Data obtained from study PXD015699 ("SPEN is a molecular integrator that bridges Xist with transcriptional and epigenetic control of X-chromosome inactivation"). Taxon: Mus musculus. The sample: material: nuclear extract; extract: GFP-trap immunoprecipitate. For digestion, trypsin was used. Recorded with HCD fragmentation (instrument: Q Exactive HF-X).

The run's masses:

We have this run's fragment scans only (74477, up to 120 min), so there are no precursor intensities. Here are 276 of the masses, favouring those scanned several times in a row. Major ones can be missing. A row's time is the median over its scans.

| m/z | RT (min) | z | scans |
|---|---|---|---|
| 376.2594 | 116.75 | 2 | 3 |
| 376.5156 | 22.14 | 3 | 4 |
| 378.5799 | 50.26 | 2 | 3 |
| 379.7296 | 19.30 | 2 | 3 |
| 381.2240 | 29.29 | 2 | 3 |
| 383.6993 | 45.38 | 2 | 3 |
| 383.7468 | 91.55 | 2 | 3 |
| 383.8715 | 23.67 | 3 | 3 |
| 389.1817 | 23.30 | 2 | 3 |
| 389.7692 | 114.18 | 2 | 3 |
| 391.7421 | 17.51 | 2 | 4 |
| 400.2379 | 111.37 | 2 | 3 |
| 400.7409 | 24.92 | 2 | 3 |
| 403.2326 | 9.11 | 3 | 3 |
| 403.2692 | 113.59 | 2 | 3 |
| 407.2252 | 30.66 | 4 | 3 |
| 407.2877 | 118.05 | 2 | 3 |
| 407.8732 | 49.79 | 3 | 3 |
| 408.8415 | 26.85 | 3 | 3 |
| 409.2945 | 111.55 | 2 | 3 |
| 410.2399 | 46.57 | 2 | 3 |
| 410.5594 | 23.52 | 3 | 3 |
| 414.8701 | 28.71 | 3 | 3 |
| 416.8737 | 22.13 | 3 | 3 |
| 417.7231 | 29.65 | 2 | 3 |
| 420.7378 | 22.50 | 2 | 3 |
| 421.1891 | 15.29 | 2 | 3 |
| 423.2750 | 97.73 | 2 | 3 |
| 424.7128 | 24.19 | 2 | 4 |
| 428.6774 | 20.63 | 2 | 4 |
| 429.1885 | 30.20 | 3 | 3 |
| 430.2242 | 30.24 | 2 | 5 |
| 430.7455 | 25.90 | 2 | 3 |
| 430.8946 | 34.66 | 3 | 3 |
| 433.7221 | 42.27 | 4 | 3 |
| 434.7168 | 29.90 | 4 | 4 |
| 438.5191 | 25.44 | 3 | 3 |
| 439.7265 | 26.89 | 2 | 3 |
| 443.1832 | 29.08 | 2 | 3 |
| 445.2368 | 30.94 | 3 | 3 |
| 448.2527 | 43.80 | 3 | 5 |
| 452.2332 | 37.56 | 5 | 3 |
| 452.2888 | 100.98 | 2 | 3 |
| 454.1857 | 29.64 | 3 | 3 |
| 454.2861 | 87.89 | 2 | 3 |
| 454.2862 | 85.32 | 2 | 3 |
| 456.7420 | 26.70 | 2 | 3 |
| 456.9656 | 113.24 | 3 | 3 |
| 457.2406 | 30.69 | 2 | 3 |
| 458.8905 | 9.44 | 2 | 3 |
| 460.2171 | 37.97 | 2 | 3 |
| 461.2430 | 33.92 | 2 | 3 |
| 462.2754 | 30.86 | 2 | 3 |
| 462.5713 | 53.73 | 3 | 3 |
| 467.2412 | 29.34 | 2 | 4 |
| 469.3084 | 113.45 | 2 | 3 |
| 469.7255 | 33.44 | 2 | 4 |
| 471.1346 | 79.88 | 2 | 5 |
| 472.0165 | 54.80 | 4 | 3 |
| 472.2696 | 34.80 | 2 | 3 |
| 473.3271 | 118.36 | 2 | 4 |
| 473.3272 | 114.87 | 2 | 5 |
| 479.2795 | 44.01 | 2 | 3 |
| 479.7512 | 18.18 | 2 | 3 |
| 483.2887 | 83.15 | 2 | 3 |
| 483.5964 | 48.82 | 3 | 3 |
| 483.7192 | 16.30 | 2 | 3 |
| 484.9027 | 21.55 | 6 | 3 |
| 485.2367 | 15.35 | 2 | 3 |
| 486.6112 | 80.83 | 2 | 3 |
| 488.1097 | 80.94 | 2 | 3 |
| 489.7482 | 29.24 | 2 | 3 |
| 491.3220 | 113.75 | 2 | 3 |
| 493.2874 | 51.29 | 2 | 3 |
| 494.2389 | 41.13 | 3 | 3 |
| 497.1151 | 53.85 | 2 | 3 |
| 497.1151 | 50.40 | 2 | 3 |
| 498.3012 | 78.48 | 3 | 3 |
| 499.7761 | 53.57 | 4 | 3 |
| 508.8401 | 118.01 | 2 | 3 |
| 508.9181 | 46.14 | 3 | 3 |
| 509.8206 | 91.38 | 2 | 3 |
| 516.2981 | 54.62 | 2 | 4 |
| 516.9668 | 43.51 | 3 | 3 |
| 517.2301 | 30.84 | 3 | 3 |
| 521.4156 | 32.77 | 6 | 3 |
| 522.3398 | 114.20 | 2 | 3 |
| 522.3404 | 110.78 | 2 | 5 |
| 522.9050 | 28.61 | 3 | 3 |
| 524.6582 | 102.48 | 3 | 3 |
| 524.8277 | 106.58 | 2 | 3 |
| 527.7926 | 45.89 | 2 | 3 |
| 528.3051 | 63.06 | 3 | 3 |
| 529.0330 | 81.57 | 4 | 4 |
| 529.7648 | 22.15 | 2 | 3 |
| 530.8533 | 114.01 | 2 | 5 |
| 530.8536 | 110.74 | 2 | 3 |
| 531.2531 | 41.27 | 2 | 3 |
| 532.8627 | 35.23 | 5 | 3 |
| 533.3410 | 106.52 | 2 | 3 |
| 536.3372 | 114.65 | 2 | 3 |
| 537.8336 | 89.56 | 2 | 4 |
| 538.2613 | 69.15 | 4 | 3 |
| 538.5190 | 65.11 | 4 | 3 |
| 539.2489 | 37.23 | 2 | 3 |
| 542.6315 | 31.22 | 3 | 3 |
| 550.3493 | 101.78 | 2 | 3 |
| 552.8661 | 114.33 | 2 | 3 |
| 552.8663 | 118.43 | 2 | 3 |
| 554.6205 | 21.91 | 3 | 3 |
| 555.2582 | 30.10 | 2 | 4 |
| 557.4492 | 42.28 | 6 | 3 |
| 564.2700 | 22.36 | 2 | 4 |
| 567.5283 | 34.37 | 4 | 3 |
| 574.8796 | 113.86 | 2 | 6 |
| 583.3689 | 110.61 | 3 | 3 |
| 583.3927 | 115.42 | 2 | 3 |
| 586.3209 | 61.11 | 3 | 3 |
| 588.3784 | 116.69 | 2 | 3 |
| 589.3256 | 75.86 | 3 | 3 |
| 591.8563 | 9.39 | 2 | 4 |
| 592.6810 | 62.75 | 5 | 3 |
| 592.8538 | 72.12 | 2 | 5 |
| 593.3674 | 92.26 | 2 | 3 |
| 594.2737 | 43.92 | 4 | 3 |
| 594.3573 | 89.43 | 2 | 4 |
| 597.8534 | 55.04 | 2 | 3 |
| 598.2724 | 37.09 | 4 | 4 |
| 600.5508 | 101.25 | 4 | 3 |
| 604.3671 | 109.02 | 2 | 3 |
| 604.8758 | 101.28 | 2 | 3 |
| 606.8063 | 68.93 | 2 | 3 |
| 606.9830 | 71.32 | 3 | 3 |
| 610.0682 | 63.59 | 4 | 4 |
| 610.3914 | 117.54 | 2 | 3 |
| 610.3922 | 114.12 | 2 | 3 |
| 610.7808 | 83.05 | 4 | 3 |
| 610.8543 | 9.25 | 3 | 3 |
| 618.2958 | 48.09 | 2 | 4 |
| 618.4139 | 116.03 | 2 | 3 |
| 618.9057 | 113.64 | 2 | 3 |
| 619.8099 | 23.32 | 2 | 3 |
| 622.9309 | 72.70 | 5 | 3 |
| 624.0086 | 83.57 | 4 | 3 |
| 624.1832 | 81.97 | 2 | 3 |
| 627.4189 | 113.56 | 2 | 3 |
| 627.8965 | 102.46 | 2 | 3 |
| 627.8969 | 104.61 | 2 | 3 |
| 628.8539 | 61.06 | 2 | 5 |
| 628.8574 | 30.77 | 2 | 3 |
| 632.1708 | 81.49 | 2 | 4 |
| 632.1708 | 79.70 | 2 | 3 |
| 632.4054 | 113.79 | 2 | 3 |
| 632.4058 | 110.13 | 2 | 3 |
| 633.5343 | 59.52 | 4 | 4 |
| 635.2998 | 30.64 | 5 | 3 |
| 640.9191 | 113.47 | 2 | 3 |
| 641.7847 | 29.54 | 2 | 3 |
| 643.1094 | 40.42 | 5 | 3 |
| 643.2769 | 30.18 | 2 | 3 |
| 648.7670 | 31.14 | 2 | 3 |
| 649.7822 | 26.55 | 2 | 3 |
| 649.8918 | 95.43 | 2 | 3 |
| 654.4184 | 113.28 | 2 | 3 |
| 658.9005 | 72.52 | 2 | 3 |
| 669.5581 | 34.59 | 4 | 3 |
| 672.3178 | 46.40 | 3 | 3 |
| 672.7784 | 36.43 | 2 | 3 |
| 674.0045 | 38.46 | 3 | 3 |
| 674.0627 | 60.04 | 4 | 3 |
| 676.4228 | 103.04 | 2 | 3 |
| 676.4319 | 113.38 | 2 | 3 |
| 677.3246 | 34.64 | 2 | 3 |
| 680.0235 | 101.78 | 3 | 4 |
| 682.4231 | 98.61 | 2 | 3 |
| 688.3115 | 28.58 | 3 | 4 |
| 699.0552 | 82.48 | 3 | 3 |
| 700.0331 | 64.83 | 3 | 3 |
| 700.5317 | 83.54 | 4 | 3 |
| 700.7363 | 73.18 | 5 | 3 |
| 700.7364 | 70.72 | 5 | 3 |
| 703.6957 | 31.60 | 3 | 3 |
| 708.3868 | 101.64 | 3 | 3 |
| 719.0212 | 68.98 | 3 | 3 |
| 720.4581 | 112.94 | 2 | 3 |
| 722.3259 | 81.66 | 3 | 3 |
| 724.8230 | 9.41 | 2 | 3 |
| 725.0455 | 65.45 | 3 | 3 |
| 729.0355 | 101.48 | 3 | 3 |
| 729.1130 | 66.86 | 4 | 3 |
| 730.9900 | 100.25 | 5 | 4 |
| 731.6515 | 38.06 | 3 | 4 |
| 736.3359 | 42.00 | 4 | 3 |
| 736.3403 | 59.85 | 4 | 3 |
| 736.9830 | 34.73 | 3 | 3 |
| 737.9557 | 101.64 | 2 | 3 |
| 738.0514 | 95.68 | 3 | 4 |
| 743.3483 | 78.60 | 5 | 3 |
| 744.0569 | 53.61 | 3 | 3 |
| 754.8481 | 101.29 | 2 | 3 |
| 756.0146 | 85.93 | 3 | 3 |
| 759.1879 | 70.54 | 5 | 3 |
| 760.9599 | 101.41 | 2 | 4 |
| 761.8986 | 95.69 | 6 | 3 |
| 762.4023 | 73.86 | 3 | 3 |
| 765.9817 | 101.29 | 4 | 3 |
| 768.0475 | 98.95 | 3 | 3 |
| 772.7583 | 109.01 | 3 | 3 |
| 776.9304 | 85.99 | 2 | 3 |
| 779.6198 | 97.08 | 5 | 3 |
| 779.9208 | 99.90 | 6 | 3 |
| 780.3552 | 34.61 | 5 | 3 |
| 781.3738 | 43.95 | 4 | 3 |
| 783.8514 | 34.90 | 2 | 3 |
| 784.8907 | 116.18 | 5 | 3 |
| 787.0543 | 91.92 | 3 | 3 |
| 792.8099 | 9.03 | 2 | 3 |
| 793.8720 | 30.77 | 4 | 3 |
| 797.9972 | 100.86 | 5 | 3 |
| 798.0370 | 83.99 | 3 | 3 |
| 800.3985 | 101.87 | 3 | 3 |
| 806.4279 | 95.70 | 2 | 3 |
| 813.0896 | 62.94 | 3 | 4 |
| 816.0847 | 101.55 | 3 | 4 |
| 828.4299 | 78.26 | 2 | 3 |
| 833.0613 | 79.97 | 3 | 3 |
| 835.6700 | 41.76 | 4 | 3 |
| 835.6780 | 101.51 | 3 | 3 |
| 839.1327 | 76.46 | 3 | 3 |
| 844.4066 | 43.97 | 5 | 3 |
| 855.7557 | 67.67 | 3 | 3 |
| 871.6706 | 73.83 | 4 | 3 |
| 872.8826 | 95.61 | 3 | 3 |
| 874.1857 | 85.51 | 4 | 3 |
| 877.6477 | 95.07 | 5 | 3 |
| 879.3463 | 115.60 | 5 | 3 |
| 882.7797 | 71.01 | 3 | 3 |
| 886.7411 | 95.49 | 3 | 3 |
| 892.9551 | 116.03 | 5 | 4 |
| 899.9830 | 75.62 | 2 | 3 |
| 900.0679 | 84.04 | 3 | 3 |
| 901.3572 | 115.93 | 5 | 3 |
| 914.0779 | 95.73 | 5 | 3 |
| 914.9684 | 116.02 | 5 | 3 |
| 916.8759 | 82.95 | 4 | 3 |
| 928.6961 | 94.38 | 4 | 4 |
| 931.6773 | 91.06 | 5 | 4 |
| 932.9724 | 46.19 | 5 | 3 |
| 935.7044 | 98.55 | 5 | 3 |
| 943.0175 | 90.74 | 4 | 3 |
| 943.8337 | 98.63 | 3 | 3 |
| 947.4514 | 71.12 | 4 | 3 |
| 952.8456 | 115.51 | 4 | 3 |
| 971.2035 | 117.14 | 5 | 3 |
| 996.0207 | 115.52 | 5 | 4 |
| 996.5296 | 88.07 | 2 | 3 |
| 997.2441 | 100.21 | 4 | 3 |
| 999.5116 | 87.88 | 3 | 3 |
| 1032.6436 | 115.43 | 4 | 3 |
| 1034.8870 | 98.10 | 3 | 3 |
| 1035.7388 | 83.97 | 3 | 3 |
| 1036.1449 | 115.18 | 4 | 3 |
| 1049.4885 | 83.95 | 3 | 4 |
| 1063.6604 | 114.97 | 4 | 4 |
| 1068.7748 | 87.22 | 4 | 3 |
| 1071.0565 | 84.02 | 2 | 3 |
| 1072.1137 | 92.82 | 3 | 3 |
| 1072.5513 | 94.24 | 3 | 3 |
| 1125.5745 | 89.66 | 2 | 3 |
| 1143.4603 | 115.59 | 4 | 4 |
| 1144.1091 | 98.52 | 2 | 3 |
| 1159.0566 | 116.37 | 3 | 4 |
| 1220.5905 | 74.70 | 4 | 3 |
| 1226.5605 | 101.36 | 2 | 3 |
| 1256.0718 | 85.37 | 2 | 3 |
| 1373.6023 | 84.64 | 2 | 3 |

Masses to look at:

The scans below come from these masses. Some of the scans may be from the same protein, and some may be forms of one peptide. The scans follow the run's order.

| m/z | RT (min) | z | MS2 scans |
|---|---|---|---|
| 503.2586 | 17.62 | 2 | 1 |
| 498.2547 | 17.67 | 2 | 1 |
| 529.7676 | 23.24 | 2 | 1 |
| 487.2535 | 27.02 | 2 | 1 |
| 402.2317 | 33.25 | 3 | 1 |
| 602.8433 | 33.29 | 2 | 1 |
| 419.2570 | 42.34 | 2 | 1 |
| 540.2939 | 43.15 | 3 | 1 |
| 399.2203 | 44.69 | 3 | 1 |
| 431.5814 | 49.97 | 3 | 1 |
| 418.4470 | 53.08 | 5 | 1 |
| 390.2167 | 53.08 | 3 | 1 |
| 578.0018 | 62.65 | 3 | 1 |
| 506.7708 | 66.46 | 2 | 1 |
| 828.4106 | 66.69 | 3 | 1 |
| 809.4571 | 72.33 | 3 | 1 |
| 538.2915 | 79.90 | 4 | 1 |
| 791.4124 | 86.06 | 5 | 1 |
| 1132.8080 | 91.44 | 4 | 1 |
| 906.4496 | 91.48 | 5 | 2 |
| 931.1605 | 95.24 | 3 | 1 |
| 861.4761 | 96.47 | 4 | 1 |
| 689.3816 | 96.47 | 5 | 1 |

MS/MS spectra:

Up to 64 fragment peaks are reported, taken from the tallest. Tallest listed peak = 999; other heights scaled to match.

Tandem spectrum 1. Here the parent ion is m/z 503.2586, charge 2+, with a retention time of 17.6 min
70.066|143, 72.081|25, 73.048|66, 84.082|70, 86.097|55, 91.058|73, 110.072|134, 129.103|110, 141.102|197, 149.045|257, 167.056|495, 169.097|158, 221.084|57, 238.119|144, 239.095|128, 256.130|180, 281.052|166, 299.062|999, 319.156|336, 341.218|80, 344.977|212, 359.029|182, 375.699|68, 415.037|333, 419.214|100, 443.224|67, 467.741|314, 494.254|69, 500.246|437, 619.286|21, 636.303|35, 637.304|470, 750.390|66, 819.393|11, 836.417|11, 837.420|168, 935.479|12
Interpreted peaks:
| m/z | ion |
|---|---|
| 637.304 | y7 |
| 500.246 | y6 |
| 319.156 | y7²⁺ |
| 467.741 | y10²⁺ |
| 141.102 | a2 |
| 256.130 | b3 |
| 837.420 | y9 |
| 169.097 | b2 |
| 238.119 | b3-H2O |
| 70.066 | imm P |
| 110.072 | imm H |
| 419.214 | y9²⁺ |
| 494.254 | p-H2O²⁺ |
| 375.699 | y8²⁺ |
| 443.224 | y5 |
| 750.390 | y8 |
| 86.097 | imm L/I |
Top candidate: APSIHGGSGGR[Label:13C(6)15N(4)] (prob. 99%)

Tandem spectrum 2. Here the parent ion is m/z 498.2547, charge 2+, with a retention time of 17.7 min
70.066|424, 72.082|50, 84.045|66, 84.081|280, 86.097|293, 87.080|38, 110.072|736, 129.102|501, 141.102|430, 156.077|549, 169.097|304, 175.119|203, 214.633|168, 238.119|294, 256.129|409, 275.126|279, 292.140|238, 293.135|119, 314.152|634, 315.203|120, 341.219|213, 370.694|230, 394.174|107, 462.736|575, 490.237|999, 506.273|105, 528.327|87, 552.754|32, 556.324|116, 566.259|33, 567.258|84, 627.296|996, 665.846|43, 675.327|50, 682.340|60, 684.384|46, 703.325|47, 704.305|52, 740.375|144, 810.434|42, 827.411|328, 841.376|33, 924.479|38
Relative to scan 1, this peptide measures about 10.01 Da lighter. Recurring here: scan 1's b2 and b3. Moved by the same mass, divided by the ion's charge: scan 1's y6 to 490.237, y7 to 627.296, y7²⁺ to 314.152, y8 to 740.375, y8²⁺ to 370.694.
Interpreted peaks:
| m/z | ion |
|---|---|
| 490.237 | y6 |
| 627.296 | y7 |
| 110.072 | imm H |
| 314.152 | y7²⁺ |
| 462.736 | y10²⁺ |
| 141.102 | a2 |
| 70.066 | imm P |
| 256.129 | b3 |
| 827.411 | y9 |
| 169.097 | b2 |
| 238.119 | b3-H2O |
| 86.097 | imm L/I |
| 370.694 | y8²⁺ |
| 175.119 | y1 |
| 740.375 | y8 |
| 506.273 | b5 |
Top candidate: APSIHGGSGGR (prob. 99%)

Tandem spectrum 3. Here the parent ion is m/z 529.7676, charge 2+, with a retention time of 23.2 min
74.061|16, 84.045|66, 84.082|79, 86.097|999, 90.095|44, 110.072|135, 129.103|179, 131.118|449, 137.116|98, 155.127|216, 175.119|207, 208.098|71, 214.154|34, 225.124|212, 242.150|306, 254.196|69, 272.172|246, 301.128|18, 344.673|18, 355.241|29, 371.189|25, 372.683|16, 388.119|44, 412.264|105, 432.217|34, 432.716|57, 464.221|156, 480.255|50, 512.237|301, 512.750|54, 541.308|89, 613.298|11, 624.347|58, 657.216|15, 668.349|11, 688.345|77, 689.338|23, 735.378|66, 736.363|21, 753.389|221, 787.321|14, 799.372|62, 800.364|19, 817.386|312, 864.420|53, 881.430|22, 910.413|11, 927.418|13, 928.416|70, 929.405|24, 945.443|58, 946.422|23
Interpreted peaks:
| m/z | ion |
|---|---|
| 86.097 | imm L/I |
| 817.386 | y7 |
| 242.150 | b2 |
| 753.389 | y7-CH4SO |
| 155.127 | y1 |
| 225.124 | b2-NH3 |
| 464.221 | y8-H2O²⁺ |
| 412.264 | y4 |
| 137.116 | y1-H2O |
| 541.308 | y5 |
| 688.345 | y6 |
| 928.416 | y8-NH3 |
| 254.196 | y2 |
| 84.045 | imm E-H2O |
| 799.372 | y7-H2O |
| 945.443 | y8 |
| 624.347 | y6-CH4SO |
| 214.154 | a2 |
| 371.189 | b3 |
| 800.364 | y7-NH3 |
| 344.673 | y6²⁺ |
Top candidate: LQEM[Oxidation]ESAVK[Label:13C(6)15N(2)] (prob. 99%)
Protein: Myosin-9 (Myh9, Q8VDD5)

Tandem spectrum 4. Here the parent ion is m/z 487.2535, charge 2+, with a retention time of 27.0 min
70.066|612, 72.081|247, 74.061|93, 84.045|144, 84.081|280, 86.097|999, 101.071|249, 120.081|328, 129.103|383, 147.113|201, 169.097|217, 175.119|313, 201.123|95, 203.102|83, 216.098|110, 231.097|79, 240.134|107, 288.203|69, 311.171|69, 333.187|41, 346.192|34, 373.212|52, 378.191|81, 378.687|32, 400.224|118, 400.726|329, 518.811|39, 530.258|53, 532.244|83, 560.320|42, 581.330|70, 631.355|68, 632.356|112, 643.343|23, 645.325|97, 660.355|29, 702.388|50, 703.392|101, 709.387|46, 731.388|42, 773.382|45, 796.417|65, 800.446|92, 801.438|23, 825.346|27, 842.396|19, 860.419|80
Interpreted peaks:
| m/z | ion |
|---|---|
| 86.097 | imm L/I |
| 101.071 | imm Q |
| 84.045 | imm E-H2O |
| 645.325 | y5 |
| 201.123 | b2 |
| 532.244 | y4 |
| 378.191 | y6-H2O²⁺ |
| 860.419 | y7 |
| 581.330 | y5-CH4SO |
| 311.171 | b3-H2O |
| 796.417 | y7-CH4SO |
| 709.387 | y6-CH4SO |
| 773.382 | y6 |
| 378.687 | y6-NH3²⁺ |
| 842.396 | y7-H2O |
Top candidate: ISQLEM[Oxidation]AR[Label:13C(6)15N(4)] (prob. 70%)
Protein: Moesin (Msn, P26041), if the peptide is right

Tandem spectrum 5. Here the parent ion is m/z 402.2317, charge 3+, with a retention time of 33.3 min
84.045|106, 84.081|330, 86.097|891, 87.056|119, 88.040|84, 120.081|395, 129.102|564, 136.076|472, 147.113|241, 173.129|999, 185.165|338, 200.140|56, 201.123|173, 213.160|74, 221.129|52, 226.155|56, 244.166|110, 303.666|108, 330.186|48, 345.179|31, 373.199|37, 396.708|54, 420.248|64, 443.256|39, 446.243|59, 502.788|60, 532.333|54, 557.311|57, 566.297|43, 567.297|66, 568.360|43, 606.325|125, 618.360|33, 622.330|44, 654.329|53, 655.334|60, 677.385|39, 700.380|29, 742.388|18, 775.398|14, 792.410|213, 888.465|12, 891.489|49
Interpreted peaks:
| m/z | ion |
|---|---|
| 173.129 | a2 |
| 86.097 | imm L/I |
| 129.102 | y1-H2O |
| 185.165 | LV-CO internal |
| 84.081 | imm K-NH3 |
| 147.113 | y1 |
| 792.410 | y7 |
| 201.123 | b2 |
| 84.045 | imm E-H2O |
| 88.040 | imm D |
| 213.160 | LV internal |
| 420.248 | y4 |
| 502.788 | y9²⁺ |
| 446.243 | y8²⁺ |
| 396.708 | y7²⁺ |
| 891.489 | y8 |
| 330.186 | y6-H2O²⁺ |
| 677.385 | y6 |
| 345.179 | EKS internal |
Top candidate: SLLVDEKSSVK (prob. 99%)
Protein: N-acetyltransferase ESCO2 (Esco2, Q8CIB9)

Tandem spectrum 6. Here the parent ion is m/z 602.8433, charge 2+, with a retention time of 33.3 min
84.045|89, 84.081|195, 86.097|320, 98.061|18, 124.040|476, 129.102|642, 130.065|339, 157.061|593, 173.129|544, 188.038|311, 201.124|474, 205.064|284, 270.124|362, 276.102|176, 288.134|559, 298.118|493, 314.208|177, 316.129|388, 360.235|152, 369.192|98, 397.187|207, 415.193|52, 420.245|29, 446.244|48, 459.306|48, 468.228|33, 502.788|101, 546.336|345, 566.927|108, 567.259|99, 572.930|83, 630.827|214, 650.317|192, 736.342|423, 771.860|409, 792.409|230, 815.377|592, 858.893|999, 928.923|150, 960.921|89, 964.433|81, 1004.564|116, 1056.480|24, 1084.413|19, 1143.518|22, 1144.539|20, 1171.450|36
The same neutral mass as scan 5, at another charge and at about the same time. Shared peaks include that scan's b2, y4, y7, y8²⁺ and y9²⁺.
Interpreted peaks:
| m/z | ion |
|---|---|
| 129.102 | y1-H2O |
| 173.129 | a2 |
| 201.124 | b2 |
| 86.097 | imm L/I |
| 792.409 | y7 |
| 84.081 | imm K-NH3 |
| 314.208 | b3 |
| 1004.564 | y9 |
| 502.788 | y9²⁺ |
| 84.045 | imm E-H2O |
| 446.244 | y8²⁺ |
| 420.245 | y4 |
Top candidate: SLLVDEKSSVK (prob. 90%)
Protein: N-acetyltransferase ESCO2 (Esco2, Q8CIB9)

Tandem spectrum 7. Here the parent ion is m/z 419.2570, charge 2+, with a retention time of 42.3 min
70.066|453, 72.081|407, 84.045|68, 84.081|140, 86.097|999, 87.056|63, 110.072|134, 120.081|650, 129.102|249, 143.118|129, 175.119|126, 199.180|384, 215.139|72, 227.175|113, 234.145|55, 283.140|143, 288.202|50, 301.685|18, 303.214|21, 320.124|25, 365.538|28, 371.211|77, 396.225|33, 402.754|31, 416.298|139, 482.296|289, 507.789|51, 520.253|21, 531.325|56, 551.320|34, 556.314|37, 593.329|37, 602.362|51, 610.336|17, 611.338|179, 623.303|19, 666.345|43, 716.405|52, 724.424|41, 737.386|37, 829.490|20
Interpreted peaks: none
Top candidate: unknown

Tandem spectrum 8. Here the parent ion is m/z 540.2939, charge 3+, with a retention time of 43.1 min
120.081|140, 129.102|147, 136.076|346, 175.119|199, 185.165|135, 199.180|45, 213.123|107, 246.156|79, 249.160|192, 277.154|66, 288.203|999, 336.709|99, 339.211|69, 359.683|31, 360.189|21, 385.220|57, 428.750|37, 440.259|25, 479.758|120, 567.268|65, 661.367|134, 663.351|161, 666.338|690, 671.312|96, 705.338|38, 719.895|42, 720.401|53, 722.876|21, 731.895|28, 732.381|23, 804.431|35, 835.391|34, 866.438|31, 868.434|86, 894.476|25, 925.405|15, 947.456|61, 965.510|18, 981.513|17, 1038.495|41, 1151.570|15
Interpreted peaks:
| m/z | ion |
|---|---|
| 288.203 | y2 |
| 666.338 | b11²⁺ |
| 136.076 | imm Y |
| 175.119 | y1 |
| 249.160 | a2 |
| 663.351 | y11-NH3²⁺ |
| 661.367 | b5 |
| 479.758 | y8²⁺ |
| 336.709 | y5²⁺ |
| 277.154 | b2 |
| 947.456 | b8 |
| 385.220 | y3-H2O |
| 720.401 | y12-NH3²⁺ 13C |
| 719.895 | y12-NH3²⁺ |
| 722.876 | b12²⁺ |
Top candidate: YIIRDNGDRIDLR (prob. 90%)
Protein: DNA-directed RNA polymerase II subunit RPB1 (Polr2a, P08775)

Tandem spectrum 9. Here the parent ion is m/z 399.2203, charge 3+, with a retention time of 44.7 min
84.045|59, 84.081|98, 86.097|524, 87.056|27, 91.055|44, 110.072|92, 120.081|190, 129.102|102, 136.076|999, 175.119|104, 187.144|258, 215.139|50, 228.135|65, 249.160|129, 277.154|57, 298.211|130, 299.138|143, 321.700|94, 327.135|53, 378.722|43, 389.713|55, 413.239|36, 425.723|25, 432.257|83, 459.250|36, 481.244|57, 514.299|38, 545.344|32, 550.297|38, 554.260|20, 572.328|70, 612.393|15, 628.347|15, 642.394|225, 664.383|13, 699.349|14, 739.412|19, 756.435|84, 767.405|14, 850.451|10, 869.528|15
Interpreted peaks:
| m/z | ion |
|---|---|
| 136.076 | imm Y |
| 86.097 | imm L/I |
| 642.394 | y5 |
| 299.138 | a2 |
| 249.160 | YL-CO internal |
| 129.102 | y1-H2O |
| 84.081 | imm K-NH3 |
| 321.700 | y5²⁺ |
| 756.435 | y6 |
| 432.257 | y3 |
| 228.135 | LN internal |
| 84.045 | imm E-H2O |
| 277.154 | YL internal |
| 327.135 | b2 |
| 378.722 | y6²⁺ |
| 545.344 | y4 |
| 87.056 | imm N |
| 554.260 | b4 |
| 739.412 | y6-NH3 |
| 869.528 | y7 |
Top candidate: YYLNPLERK (prob. 99%)
Protein: N-acetyltransferase ESCO2 (Esco2, Q8CIB9)

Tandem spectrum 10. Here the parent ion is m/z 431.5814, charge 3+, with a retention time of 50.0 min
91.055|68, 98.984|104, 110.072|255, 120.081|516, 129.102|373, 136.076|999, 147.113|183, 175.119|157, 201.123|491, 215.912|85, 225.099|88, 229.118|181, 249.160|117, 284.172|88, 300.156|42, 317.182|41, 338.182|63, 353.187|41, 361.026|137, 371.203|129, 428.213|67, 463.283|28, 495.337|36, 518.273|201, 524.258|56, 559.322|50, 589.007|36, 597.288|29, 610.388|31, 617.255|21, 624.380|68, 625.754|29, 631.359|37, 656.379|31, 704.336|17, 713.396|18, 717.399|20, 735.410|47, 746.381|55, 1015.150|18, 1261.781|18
Interpreted peaks:
| m/z | ion |
|---|---|
| 201.123 | a2 |
| 229.118 | b2 |
| 624.380 | y5 |
| 428.213 | b4 |
| 735.410 | y6-NH3 |
| 300.156 | b3 |
| 495.337 | y4 |
Top candidate: VEAQLQELQVK[Label:13C(6)15N(2)] (prob. 80%)
Protein: Myosin-9 (Myh9, Q8VDD5), if the peptide is right

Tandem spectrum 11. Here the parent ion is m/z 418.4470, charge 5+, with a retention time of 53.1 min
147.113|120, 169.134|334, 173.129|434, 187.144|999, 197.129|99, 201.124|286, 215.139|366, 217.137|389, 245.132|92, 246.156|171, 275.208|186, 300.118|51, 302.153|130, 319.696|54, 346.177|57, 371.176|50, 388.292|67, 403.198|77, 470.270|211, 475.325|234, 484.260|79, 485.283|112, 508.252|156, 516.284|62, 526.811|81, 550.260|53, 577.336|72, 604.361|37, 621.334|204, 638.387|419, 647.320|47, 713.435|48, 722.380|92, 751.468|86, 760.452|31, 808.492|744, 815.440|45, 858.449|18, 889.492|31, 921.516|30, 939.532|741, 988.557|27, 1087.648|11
Interpreted peaks:
| m/z | ion |
|---|---|
| 939.532 | y17²⁺ |
| 147.113 | y1 |
| 713.435 | y13²⁺ |
| 604.361 | y5 |
| 889.492 | y8 |
| 760.452 | y7 |
| 988.557 | y9 |
Top candidate: LPSDLHPIKVVEGVKELSK (prob. 90%)
Protein: DNA-directed RNA polymerase II subunit RPB1 (Polr2a, P08775)
Looks chimeric with: VTIMGIYSIKK, charge 3, m/z 418.25; its peaks: b2 201.124, y2 275.208, y3 388.292, y5 638.387, y6 751.468, y7 808.492

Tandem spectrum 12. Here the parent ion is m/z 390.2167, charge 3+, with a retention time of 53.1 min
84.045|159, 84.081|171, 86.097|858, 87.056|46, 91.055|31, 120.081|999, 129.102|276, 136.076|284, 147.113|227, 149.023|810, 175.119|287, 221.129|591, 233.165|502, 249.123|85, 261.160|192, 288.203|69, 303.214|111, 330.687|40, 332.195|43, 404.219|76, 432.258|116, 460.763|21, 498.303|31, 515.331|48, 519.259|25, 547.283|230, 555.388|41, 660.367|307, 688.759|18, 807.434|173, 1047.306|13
Interpreted peaks:
| m/z | ion |
|---|---|
| 120.081 | imm F |
| 86.097 | imm L/I |
| 221.129 | a2 |
| 233.165 | FL-CO internal |
| 660.367 | y5 |
| 175.119 | y1 |
| 547.283 | y4 |
| 261.160 | FL internal |
| 807.434 | y6 |
| 84.081 | imm K-NH3 |
| 84.045 | imm E-H2O |
| 432.258 | y3 |
| 303.214 | y2 |
| 249.123 | b2 |
| 404.219 | y6²⁺ |
| 330.687 | y5²⁺ |
| 460.763 | y7²⁺ |
Top candidate: TFLFIDEKR (prob. 99%)
Protein: N-acetyltransferase ESCO2 (Esco2, Q8CIB9)

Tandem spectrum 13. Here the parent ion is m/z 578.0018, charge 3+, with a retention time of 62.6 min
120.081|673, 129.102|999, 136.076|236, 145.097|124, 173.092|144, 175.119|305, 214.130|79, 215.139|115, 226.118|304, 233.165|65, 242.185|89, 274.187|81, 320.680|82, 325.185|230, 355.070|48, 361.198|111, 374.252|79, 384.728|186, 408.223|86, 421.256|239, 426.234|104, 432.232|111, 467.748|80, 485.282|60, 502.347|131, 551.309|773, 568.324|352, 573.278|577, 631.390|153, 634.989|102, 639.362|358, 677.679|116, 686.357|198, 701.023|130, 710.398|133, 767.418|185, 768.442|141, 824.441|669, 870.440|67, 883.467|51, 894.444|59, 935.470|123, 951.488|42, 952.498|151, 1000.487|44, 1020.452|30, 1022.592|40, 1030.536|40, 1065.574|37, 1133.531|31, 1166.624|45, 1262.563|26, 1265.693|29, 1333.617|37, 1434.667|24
Interpreted peaks:
| m/z | ion |
|---|---|
| 120.081 | imm F |
| 824.441 | y8 |
| 639.362 | y5 |
| 568.324 | y4 |
| 175.119 | y1 |
| 421.256 | y3 |
| 325.185 | PQV internal |
| 767.418 | y7 |
| 952.498 | y9 |
| 710.398 | y6 |
| 935.470 | y9-NH3 |
| 426.234 | PQVT internal |
| 242.185 | b2 |
| 274.187 | y2 |
| 1166.624 | y11 |
| 1022.592 | b10 |
| 1065.574 | y10 |
| 1265.693 | y12 |
Top candidate: IKPQVTLQGGAAFFVR (prob. 99%)
Protein: N-acetyltransferase ESCO2 (Esco2, Q8CIB9)

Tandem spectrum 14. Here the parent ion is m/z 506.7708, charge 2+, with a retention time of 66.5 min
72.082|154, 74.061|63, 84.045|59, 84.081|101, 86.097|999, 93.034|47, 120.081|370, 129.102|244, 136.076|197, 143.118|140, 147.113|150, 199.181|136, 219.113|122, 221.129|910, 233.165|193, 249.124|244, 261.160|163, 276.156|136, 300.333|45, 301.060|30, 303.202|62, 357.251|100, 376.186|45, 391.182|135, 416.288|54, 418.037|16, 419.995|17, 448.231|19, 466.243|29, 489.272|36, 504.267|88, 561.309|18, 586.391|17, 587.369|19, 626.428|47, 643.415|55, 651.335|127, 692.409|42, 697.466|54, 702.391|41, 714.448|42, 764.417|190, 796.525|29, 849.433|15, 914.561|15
Against scan 12, the neutral mass is about 156.10 Da lighter. Recurring here: that scan's b2. Moved by the same mass: scan 12's y2 to 147.113 (y1 here), y3 to 276.156 (y2 here), y4 to 391.182 (y3 here), y5 to 504.267 (y4 here), y6 to 651.335 (y5 here).
Interpreted peaks:
| m/z | ion |
|---|---|
| 86.097 | imm L/I |
| 221.129 | a2 |
| 120.081 | imm F |
| 129.102 | y1-H2O |
| 249.124 | b2 |
| 233.165 | FL-CO internal |
| 764.417 | y6 |
| 261.160 | FL internal |
| 147.113 | y1 |
| 276.156 | y2 |
| 391.182 | y3 |
| 651.335 | y5 |
| 84.081 | imm K-NH3 |
| 504.267 | y4 |
| 74.061 | a1 |
| 84.045 | imm E-H2O |
| 376.186 | FID internal |
| 489.272 | LFID internal |
Top candidate: TFLFIDEK (prob. 99%)
Protein: N-acetyltransferase ESCO2 (Esco2, Q8CIB9)

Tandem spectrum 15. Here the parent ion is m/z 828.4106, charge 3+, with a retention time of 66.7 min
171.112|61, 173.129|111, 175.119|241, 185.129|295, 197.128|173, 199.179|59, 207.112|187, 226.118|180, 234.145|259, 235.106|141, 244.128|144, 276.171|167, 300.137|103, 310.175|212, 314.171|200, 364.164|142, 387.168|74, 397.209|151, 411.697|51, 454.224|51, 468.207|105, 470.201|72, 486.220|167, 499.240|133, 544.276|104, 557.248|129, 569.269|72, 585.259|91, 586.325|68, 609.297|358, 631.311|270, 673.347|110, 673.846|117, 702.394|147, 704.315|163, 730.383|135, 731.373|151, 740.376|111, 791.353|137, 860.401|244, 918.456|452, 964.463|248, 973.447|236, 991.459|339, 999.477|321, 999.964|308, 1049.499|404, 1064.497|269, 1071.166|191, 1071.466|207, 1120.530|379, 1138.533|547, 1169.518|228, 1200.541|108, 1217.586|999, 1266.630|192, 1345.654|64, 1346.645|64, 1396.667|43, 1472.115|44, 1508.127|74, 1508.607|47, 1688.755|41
Interpreted peaks:
| m/z | ion |
|---|---|
| 1217.586 | y11 |
| 1138.533 | b10 |
| 918.456 | y8 |
| 1049.499 | y9 |
| 1120.530 | y10 |
| 609.297 | y11²⁺ |
| 991.459 | b9 |
| 631.311 | y5 |
| 234.145 | y2 |
| 973.447 | b9-H2O |
| 1266.630 | b11 |
| 207.112 | a2 |
| 276.171 | FK internal |
| 704.315 | b6 |
| 397.209 | y3 |
| 364.164 | b3-H2O |
| 235.106 | b2 |
| 791.353 | b7 |
| 730.383 | y6 |
| 673.846 | y12²⁺ 13C |
| 673.347 | y12²⁺ |
| 544.276 | y4 |
| 300.137 | PAM internal |
| 387.168 | b7-H2O²⁺ |
| 1346.645 | b12-NH3 |
| 1345.654 | b12-H2O |
Top candidate: FSFANHSSLFKPAMSTVSFYSK (prob. 99%)
Protein: N-acetyltransferase ESCO2 (Esco2, Q8CIB9)

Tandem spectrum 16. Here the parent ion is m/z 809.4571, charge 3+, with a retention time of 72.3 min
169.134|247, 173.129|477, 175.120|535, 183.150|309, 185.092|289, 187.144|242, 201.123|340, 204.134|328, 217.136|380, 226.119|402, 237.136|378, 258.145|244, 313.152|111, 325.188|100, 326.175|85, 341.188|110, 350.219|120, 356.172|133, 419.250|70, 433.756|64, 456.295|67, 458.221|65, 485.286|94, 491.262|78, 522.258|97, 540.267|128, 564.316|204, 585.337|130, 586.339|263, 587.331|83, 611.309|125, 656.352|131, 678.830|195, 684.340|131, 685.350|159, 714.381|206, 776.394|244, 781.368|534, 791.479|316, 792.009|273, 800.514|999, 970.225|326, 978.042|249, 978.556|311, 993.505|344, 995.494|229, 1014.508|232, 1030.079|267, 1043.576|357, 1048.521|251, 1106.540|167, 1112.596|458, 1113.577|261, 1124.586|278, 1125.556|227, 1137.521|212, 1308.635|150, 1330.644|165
Interpreted peaks: none
Top candidate: no confident match

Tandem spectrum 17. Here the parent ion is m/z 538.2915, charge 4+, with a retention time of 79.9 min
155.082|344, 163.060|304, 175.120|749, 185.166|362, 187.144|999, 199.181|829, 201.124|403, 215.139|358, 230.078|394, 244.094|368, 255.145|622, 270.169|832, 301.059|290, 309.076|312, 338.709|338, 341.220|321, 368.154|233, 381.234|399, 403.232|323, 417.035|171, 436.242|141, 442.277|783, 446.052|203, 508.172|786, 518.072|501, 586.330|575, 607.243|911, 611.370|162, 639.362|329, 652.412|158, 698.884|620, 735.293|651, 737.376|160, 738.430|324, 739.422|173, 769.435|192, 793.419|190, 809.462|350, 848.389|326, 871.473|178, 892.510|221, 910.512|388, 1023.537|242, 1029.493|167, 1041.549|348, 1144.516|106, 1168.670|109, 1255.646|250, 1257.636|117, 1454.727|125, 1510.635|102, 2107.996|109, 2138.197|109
Interpreted peaks:
| m/z | ion |
|---|---|
| 270.169 | y5²⁺ |
| 199.181 | a2 |
| 442.277 | y4 |
| 175.120 | y1 |
| 255.145 | y2-NH3 |
| 910.512 | b8 |
| 809.462 | b7 |
| 1041.549 | b9 |
| 639.362 | b5 |
| 738.430 | b6 |
| 1255.646 | b11 |
| 1023.537 | b9-H2O |
| 892.510 | b8-H2O |
| 652.412 | y6 |
Top candidate: LLQFHVATMVDNELPGLPR (prob. 99%)
Protein: DNA-directed RNA polymerase II subunit RPB1 (Polr2a, P08775)

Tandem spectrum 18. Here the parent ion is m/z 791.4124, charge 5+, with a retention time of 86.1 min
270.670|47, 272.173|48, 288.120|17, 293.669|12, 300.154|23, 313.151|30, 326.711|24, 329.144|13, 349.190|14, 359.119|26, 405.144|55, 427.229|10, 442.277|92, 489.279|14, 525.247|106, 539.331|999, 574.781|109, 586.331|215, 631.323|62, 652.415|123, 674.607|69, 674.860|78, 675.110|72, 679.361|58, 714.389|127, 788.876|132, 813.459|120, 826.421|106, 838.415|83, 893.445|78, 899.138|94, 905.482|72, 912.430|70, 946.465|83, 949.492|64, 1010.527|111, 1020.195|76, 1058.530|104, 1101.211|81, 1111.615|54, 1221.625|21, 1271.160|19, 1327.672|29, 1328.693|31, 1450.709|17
Interpreted peaks:
| m/z | ion |
|---|---|
| 539.331 | y5 |
| 788.876 | b15²⁺ |
| 652.415 | y6 |
| 1010.527 | y9 |
| 574.781 | b11²⁺ |
| 525.247 | b10²⁺ |
| 442.277 | y4 |
| 838.415 | b16²⁺ |
| 1101.211 | b30³⁺ |
| 893.445 | b17-H2O²⁺ |
| 1020.195 | b28³⁺ |
| 912.430 | b9 |
| 631.323 | b12²⁺ |
| 272.173 | y2 |
| 359.119 | DNE internal |
| 326.711 | y6²⁺ |
| 1221.625 | b22²⁺ |
| 1271.160 | b23²⁺ |
| 329.144 | VDN internal |
Top candidate: RNEQNGAAAHVIAEDVKLLQFHVATMVDNELPGLPR (prob. 90%)
Protein: DNA-directed RNA polymerase II subunit RPB1 (Polr2a, P08775)

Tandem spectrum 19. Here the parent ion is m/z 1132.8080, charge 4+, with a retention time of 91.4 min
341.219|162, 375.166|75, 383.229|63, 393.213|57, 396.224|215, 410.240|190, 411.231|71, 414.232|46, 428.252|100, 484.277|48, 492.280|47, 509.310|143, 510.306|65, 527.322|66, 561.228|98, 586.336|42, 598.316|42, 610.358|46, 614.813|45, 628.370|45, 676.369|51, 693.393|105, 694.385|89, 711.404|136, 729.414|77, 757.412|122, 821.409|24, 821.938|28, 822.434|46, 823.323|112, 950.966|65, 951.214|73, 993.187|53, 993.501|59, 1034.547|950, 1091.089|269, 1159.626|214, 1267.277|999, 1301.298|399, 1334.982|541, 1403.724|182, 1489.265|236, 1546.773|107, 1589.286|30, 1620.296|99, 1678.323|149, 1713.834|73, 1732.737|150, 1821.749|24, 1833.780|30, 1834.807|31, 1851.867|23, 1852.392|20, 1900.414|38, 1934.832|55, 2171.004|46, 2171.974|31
Interpreted peaks:
| m/z | ion |
|---|---|
| 1267.277 | y33³⁺ |
| 1034.547 | y18²⁺ |
| 1091.089 | y19²⁺ |
| 1489.265 | y26²⁺ |
| 1159.626 | y20²⁺ |
| 410.240 | b4-H2O |
| 341.219 | b3 |
| 509.310 | b5-H2O |
| 711.404 | b7-H2O |
| 757.412 | y13²⁺ |
| 1546.773 | y27²⁺ |
| 428.252 | b4 |
| 1620.296 | y28²⁺ |
| 561.228 | PYNAD internal |
| 729.414 | b7 |
| 375.166 | PYN internal |
| 411.231 | b4-NH3 |
| 527.322 | b5 |
| 993.187 | y26³⁺ |
| 484.277 | IQEL internal |
| 822.434 | y14²⁺ 13C |
| 610.358 | b6-H2O |
| 628.370 | b6 |
| 1900.414 | y33²⁺ |
| 1834.807 | b17-H2O |
| 821.938 | y14²⁺ |
| 1851.867 | y32²⁺ |
Top candidate: LNLSVTTPYNADFDGDEMNLHLPQSLETRAEIQELAMVPR (prob. 90%)
Protein: DNA-directed RNA polymerase II subunit RPB1 (Polr2a, P08775)

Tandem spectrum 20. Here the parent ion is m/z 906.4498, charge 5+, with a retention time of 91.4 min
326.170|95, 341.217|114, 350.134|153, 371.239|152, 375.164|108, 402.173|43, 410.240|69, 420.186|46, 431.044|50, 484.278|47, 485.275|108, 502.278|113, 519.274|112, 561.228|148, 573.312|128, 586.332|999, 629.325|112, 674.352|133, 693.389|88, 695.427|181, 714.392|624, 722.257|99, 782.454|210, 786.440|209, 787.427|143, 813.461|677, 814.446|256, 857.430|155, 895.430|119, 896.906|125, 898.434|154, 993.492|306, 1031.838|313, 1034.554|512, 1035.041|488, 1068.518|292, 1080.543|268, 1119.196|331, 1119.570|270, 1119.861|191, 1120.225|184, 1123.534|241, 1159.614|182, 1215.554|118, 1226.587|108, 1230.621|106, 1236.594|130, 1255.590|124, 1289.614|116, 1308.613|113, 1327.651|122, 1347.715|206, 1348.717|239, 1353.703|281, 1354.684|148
The same neutral mass as scan 19, in a different charge state and at about the same time. Shared peaks include that scan's b3, y18²⁺ and y20²⁺.
Interpreted peaks:
| m/z | ion |
|---|---|
| 1034.554 | y18²⁺ |
| 1080.543 | y28³⁺ |
| 1159.614 | y20²⁺ |
| 371.239 | y3 |
| 573.312 | y5 |
| 1289.614 | b12 |
| 341.217 | b3 |
| 502.278 | y4 |
| 410.240 | b4-H2O |
Top candidate: LNLSVTTPYNADFDGDEMNLHLPQSLETRAEIQELAMVPR (prob. 60%)
Protein: DNA-directed RNA polymerase II subunit RPB1 (Polr2a, P08775), if the peptide is right

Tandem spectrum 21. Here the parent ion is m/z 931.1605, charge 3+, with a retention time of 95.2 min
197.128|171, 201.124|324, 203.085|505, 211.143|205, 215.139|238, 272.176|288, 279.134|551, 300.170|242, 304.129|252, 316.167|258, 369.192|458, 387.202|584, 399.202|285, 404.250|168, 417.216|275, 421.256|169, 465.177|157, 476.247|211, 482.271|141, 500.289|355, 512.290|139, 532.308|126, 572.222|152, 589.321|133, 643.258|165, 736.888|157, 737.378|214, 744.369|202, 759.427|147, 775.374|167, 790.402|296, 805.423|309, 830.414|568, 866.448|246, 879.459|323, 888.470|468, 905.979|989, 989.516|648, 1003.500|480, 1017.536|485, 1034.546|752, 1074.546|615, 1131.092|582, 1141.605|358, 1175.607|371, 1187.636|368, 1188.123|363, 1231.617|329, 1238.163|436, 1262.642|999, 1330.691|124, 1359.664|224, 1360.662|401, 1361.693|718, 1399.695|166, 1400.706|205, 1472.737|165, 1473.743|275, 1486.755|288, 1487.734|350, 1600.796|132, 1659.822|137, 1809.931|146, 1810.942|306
Interpreted peaks:
| m/z | ion |
|---|---|
| 1034.546 | b9 |
| 1074.546 | y19²⁺ |
| 1131.092 | y20²⁺ |
| 203.085 | b2 |
| 1238.163 | y22²⁺ |
| 1187.636 | y12 |
| 805.423 | y15²⁺ |
| 790.402 | y8 |
| 399.202 | b4-H2O |
| 417.216 | b4 |
| 316.167 | b3 |
| 476.247 | y5 |
| 736.888 | y14²⁺ |
| 512.290 | b5-H2O |
| 589.321 | y6 |
Top candidate: MALTLLDYLFHREVQAVSNLSGQGK isolated at M+1 (prob. 98%)
Protein: Protein BANP (Banp, Q8VBU8)

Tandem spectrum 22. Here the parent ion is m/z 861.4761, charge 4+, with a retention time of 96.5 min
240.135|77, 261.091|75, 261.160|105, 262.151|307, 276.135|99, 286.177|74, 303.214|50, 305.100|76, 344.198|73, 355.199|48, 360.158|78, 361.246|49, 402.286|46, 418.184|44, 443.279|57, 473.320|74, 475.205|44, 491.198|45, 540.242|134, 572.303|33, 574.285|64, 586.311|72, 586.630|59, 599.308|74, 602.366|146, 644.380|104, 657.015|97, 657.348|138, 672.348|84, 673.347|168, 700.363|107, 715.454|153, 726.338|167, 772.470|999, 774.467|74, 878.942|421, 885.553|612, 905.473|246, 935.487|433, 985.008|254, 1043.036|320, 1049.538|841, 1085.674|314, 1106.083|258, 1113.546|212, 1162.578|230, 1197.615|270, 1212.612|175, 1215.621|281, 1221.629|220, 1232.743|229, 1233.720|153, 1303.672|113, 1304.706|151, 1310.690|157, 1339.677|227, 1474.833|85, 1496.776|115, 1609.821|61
Interpreted peaks:
| m/z | ion |
|---|---|
| 772.470 | y7 |
| 1049.538 | b19²⁺ |
| 885.553 | y8 |
| 935.487 | b17²⁺ |
| 878.942 | b16²⁺ |
| 1085.674 | y10 |
| 1106.083 | b20²⁺ |
| 985.008 | b18²⁺ |
| 1232.743 | y11 |
| 715.454 | y6 |
| 602.366 | y5 |
| 657.348 | b18³⁺ 13C |
| 261.160 | IF internal |
| 657.015 | b18³⁺ |
| 672.348 | b6 |
| 473.320 | y4 |
| 443.279 | y8²⁺ |
| 303.214 | y2 |
| 402.286 | y3 |
Top candidate: VLSEKDVDPVRTTSNDIVEIFTVLGIEAVRK (prob. 90%)
Protein: DNA-directed RNA polymerase II subunit RPB1 (Polr2a, P08775)
Looks chimeric with: VKESQTPASSPTFFQAELWIKELTSVYDSR, charge 4, m/z 861.94; its peaks: y2 262.151, y4 540.242, b5 572.303, y10 1197.615, y12 1496.776

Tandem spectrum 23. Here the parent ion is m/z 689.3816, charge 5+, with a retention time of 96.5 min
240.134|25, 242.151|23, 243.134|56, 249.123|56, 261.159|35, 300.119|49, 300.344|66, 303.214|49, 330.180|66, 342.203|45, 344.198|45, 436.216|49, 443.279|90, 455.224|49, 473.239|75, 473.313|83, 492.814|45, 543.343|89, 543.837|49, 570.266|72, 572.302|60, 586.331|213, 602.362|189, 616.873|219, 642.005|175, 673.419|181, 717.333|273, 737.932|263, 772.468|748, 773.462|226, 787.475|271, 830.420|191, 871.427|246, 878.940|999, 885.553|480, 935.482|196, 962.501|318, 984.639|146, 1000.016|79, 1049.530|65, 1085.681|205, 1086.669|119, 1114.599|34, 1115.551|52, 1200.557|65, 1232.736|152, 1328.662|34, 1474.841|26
The same neutral mass as scan 22, at another charge and at about the same time. Shared peaks include scan 22's b17²⁺, b19²⁺, y2, y5, y7, y8, y8²⁺ and y11.
Interpreted peaks:
| m/z | ion |
|---|---|
| 878.940 | b16²⁺ |
| 772.468 | y7 |
| 885.553 | y8 |
| 787.475 | y14²⁺ |
| 737.932 | y13²⁺ |
| 616.873 | y11²⁺ |
| 935.482 | b17²⁺ |
| 602.362 | y5 |
| 673.419 | y12²⁺ |
| 1232.736 | y11 |
| 443.279 | y8²⁺ |
| 543.343 | y10²⁺ |
| 1049.530 | b19²⁺ |
| 243.134 | EI internal |
| 249.123 | FT internal |
| 303.214 | y2 |
| 342.203 | IVE internal |
| 492.814 | y9²⁺ |
| 261.159 | IF internal |
Top candidate: VLSEKDVDPVRTTSNDIVEIFTVLGIEAVRK (prob. 90%)
Protein: DNA-directed RNA polymerase II subunit RPB1 (Polr2a, P08775)

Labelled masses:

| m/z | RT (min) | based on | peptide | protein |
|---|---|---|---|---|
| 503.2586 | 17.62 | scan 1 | APSIHGGSGGR[Label:13C(6)15N(4)] | - |
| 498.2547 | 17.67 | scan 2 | APSIHGGSGGR | - |
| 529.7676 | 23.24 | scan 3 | LQEM[Oxidation]ESAVK[Label:13C(6)15N(2)] | Myh9 |
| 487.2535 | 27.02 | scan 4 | ISQLEM[Oxidation]AR[Label:13C(6)15N(4)] (uncertain) | Msn, if the peptide is right |
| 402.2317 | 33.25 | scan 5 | SLLVDEKSSVK | Esco2 |
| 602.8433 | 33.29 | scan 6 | SLLVDEKSSVK | Esco2 |
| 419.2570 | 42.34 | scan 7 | unlabelled | - |
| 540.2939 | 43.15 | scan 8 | YIIRDNGDRIDLR | Polr2a |
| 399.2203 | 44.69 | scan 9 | YYLNPLERK | Esco2 |
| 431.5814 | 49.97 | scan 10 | VEAQLQELQVK[Label:13C(6)15N(2)] (uncertain) | Myh9, if the peptide is right |
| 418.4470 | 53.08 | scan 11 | LPSDLHPIKVVEGVKELSK | Polr2a |
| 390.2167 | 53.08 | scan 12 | TFLFIDEKR | Esco2 |
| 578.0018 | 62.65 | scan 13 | IKPQVTLQGGAAFFVR | Esco2 |
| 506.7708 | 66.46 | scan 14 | TFLFIDEK | Esco2 |
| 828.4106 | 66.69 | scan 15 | FSFANHSSLFKPAMSTVSFYSK | Esco2 |
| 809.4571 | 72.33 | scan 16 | unlabelled | - |
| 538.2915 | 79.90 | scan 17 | LLQFHVATMVDNELPGLPR | Polr2a |
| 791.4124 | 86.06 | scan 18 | RNEQNGAAAHVIAEDVKLLQFHVATMVDNELPGLPR | Polr2a |
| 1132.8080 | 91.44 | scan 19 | LNLSVTTPYNADFDGDEMNLHLPQSLETRAEIQELAMVPR | Polr2a |
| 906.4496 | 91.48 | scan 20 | LNLSVTTPYNADFDGDEMNLHLPQSLETRAEIQELAMVPR (uncertain) | Polr2a, if the peptide is right |
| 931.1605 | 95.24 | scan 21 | MALTLLDYLFHREVQAVSNLSGQGK isolated at M+1 | Banp |
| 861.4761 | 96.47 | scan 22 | VLSEKDVDPVRTTSNDIVEIFTVLGIEAVRK | Polr2a |
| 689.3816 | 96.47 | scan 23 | VLSEKDVDPVRTTSNDIVEIFTVLGIEAVRK | Polr2a |

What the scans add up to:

- Scans 5, 6, 9, 12, 13, 14 and 15: 6 peptides of N-acetyltransferase ESCO2 (Esco2, Q8CIB9). These scans cover residues 78-99, 102-110, 209-224, 261-271 and 475-483 of its 592 residues.
- Scans 8, 11, 17, 18, 19, 22 and 23: 6 peptides of DNA-directed RNA polymerase II subunit RPB1 (Polr2a, P08775). These scans cover residues 292-327, 418-430, 484-523, 1000-1018 and 1346-1376 of its 1970 residues. Scan 20 may belong here too.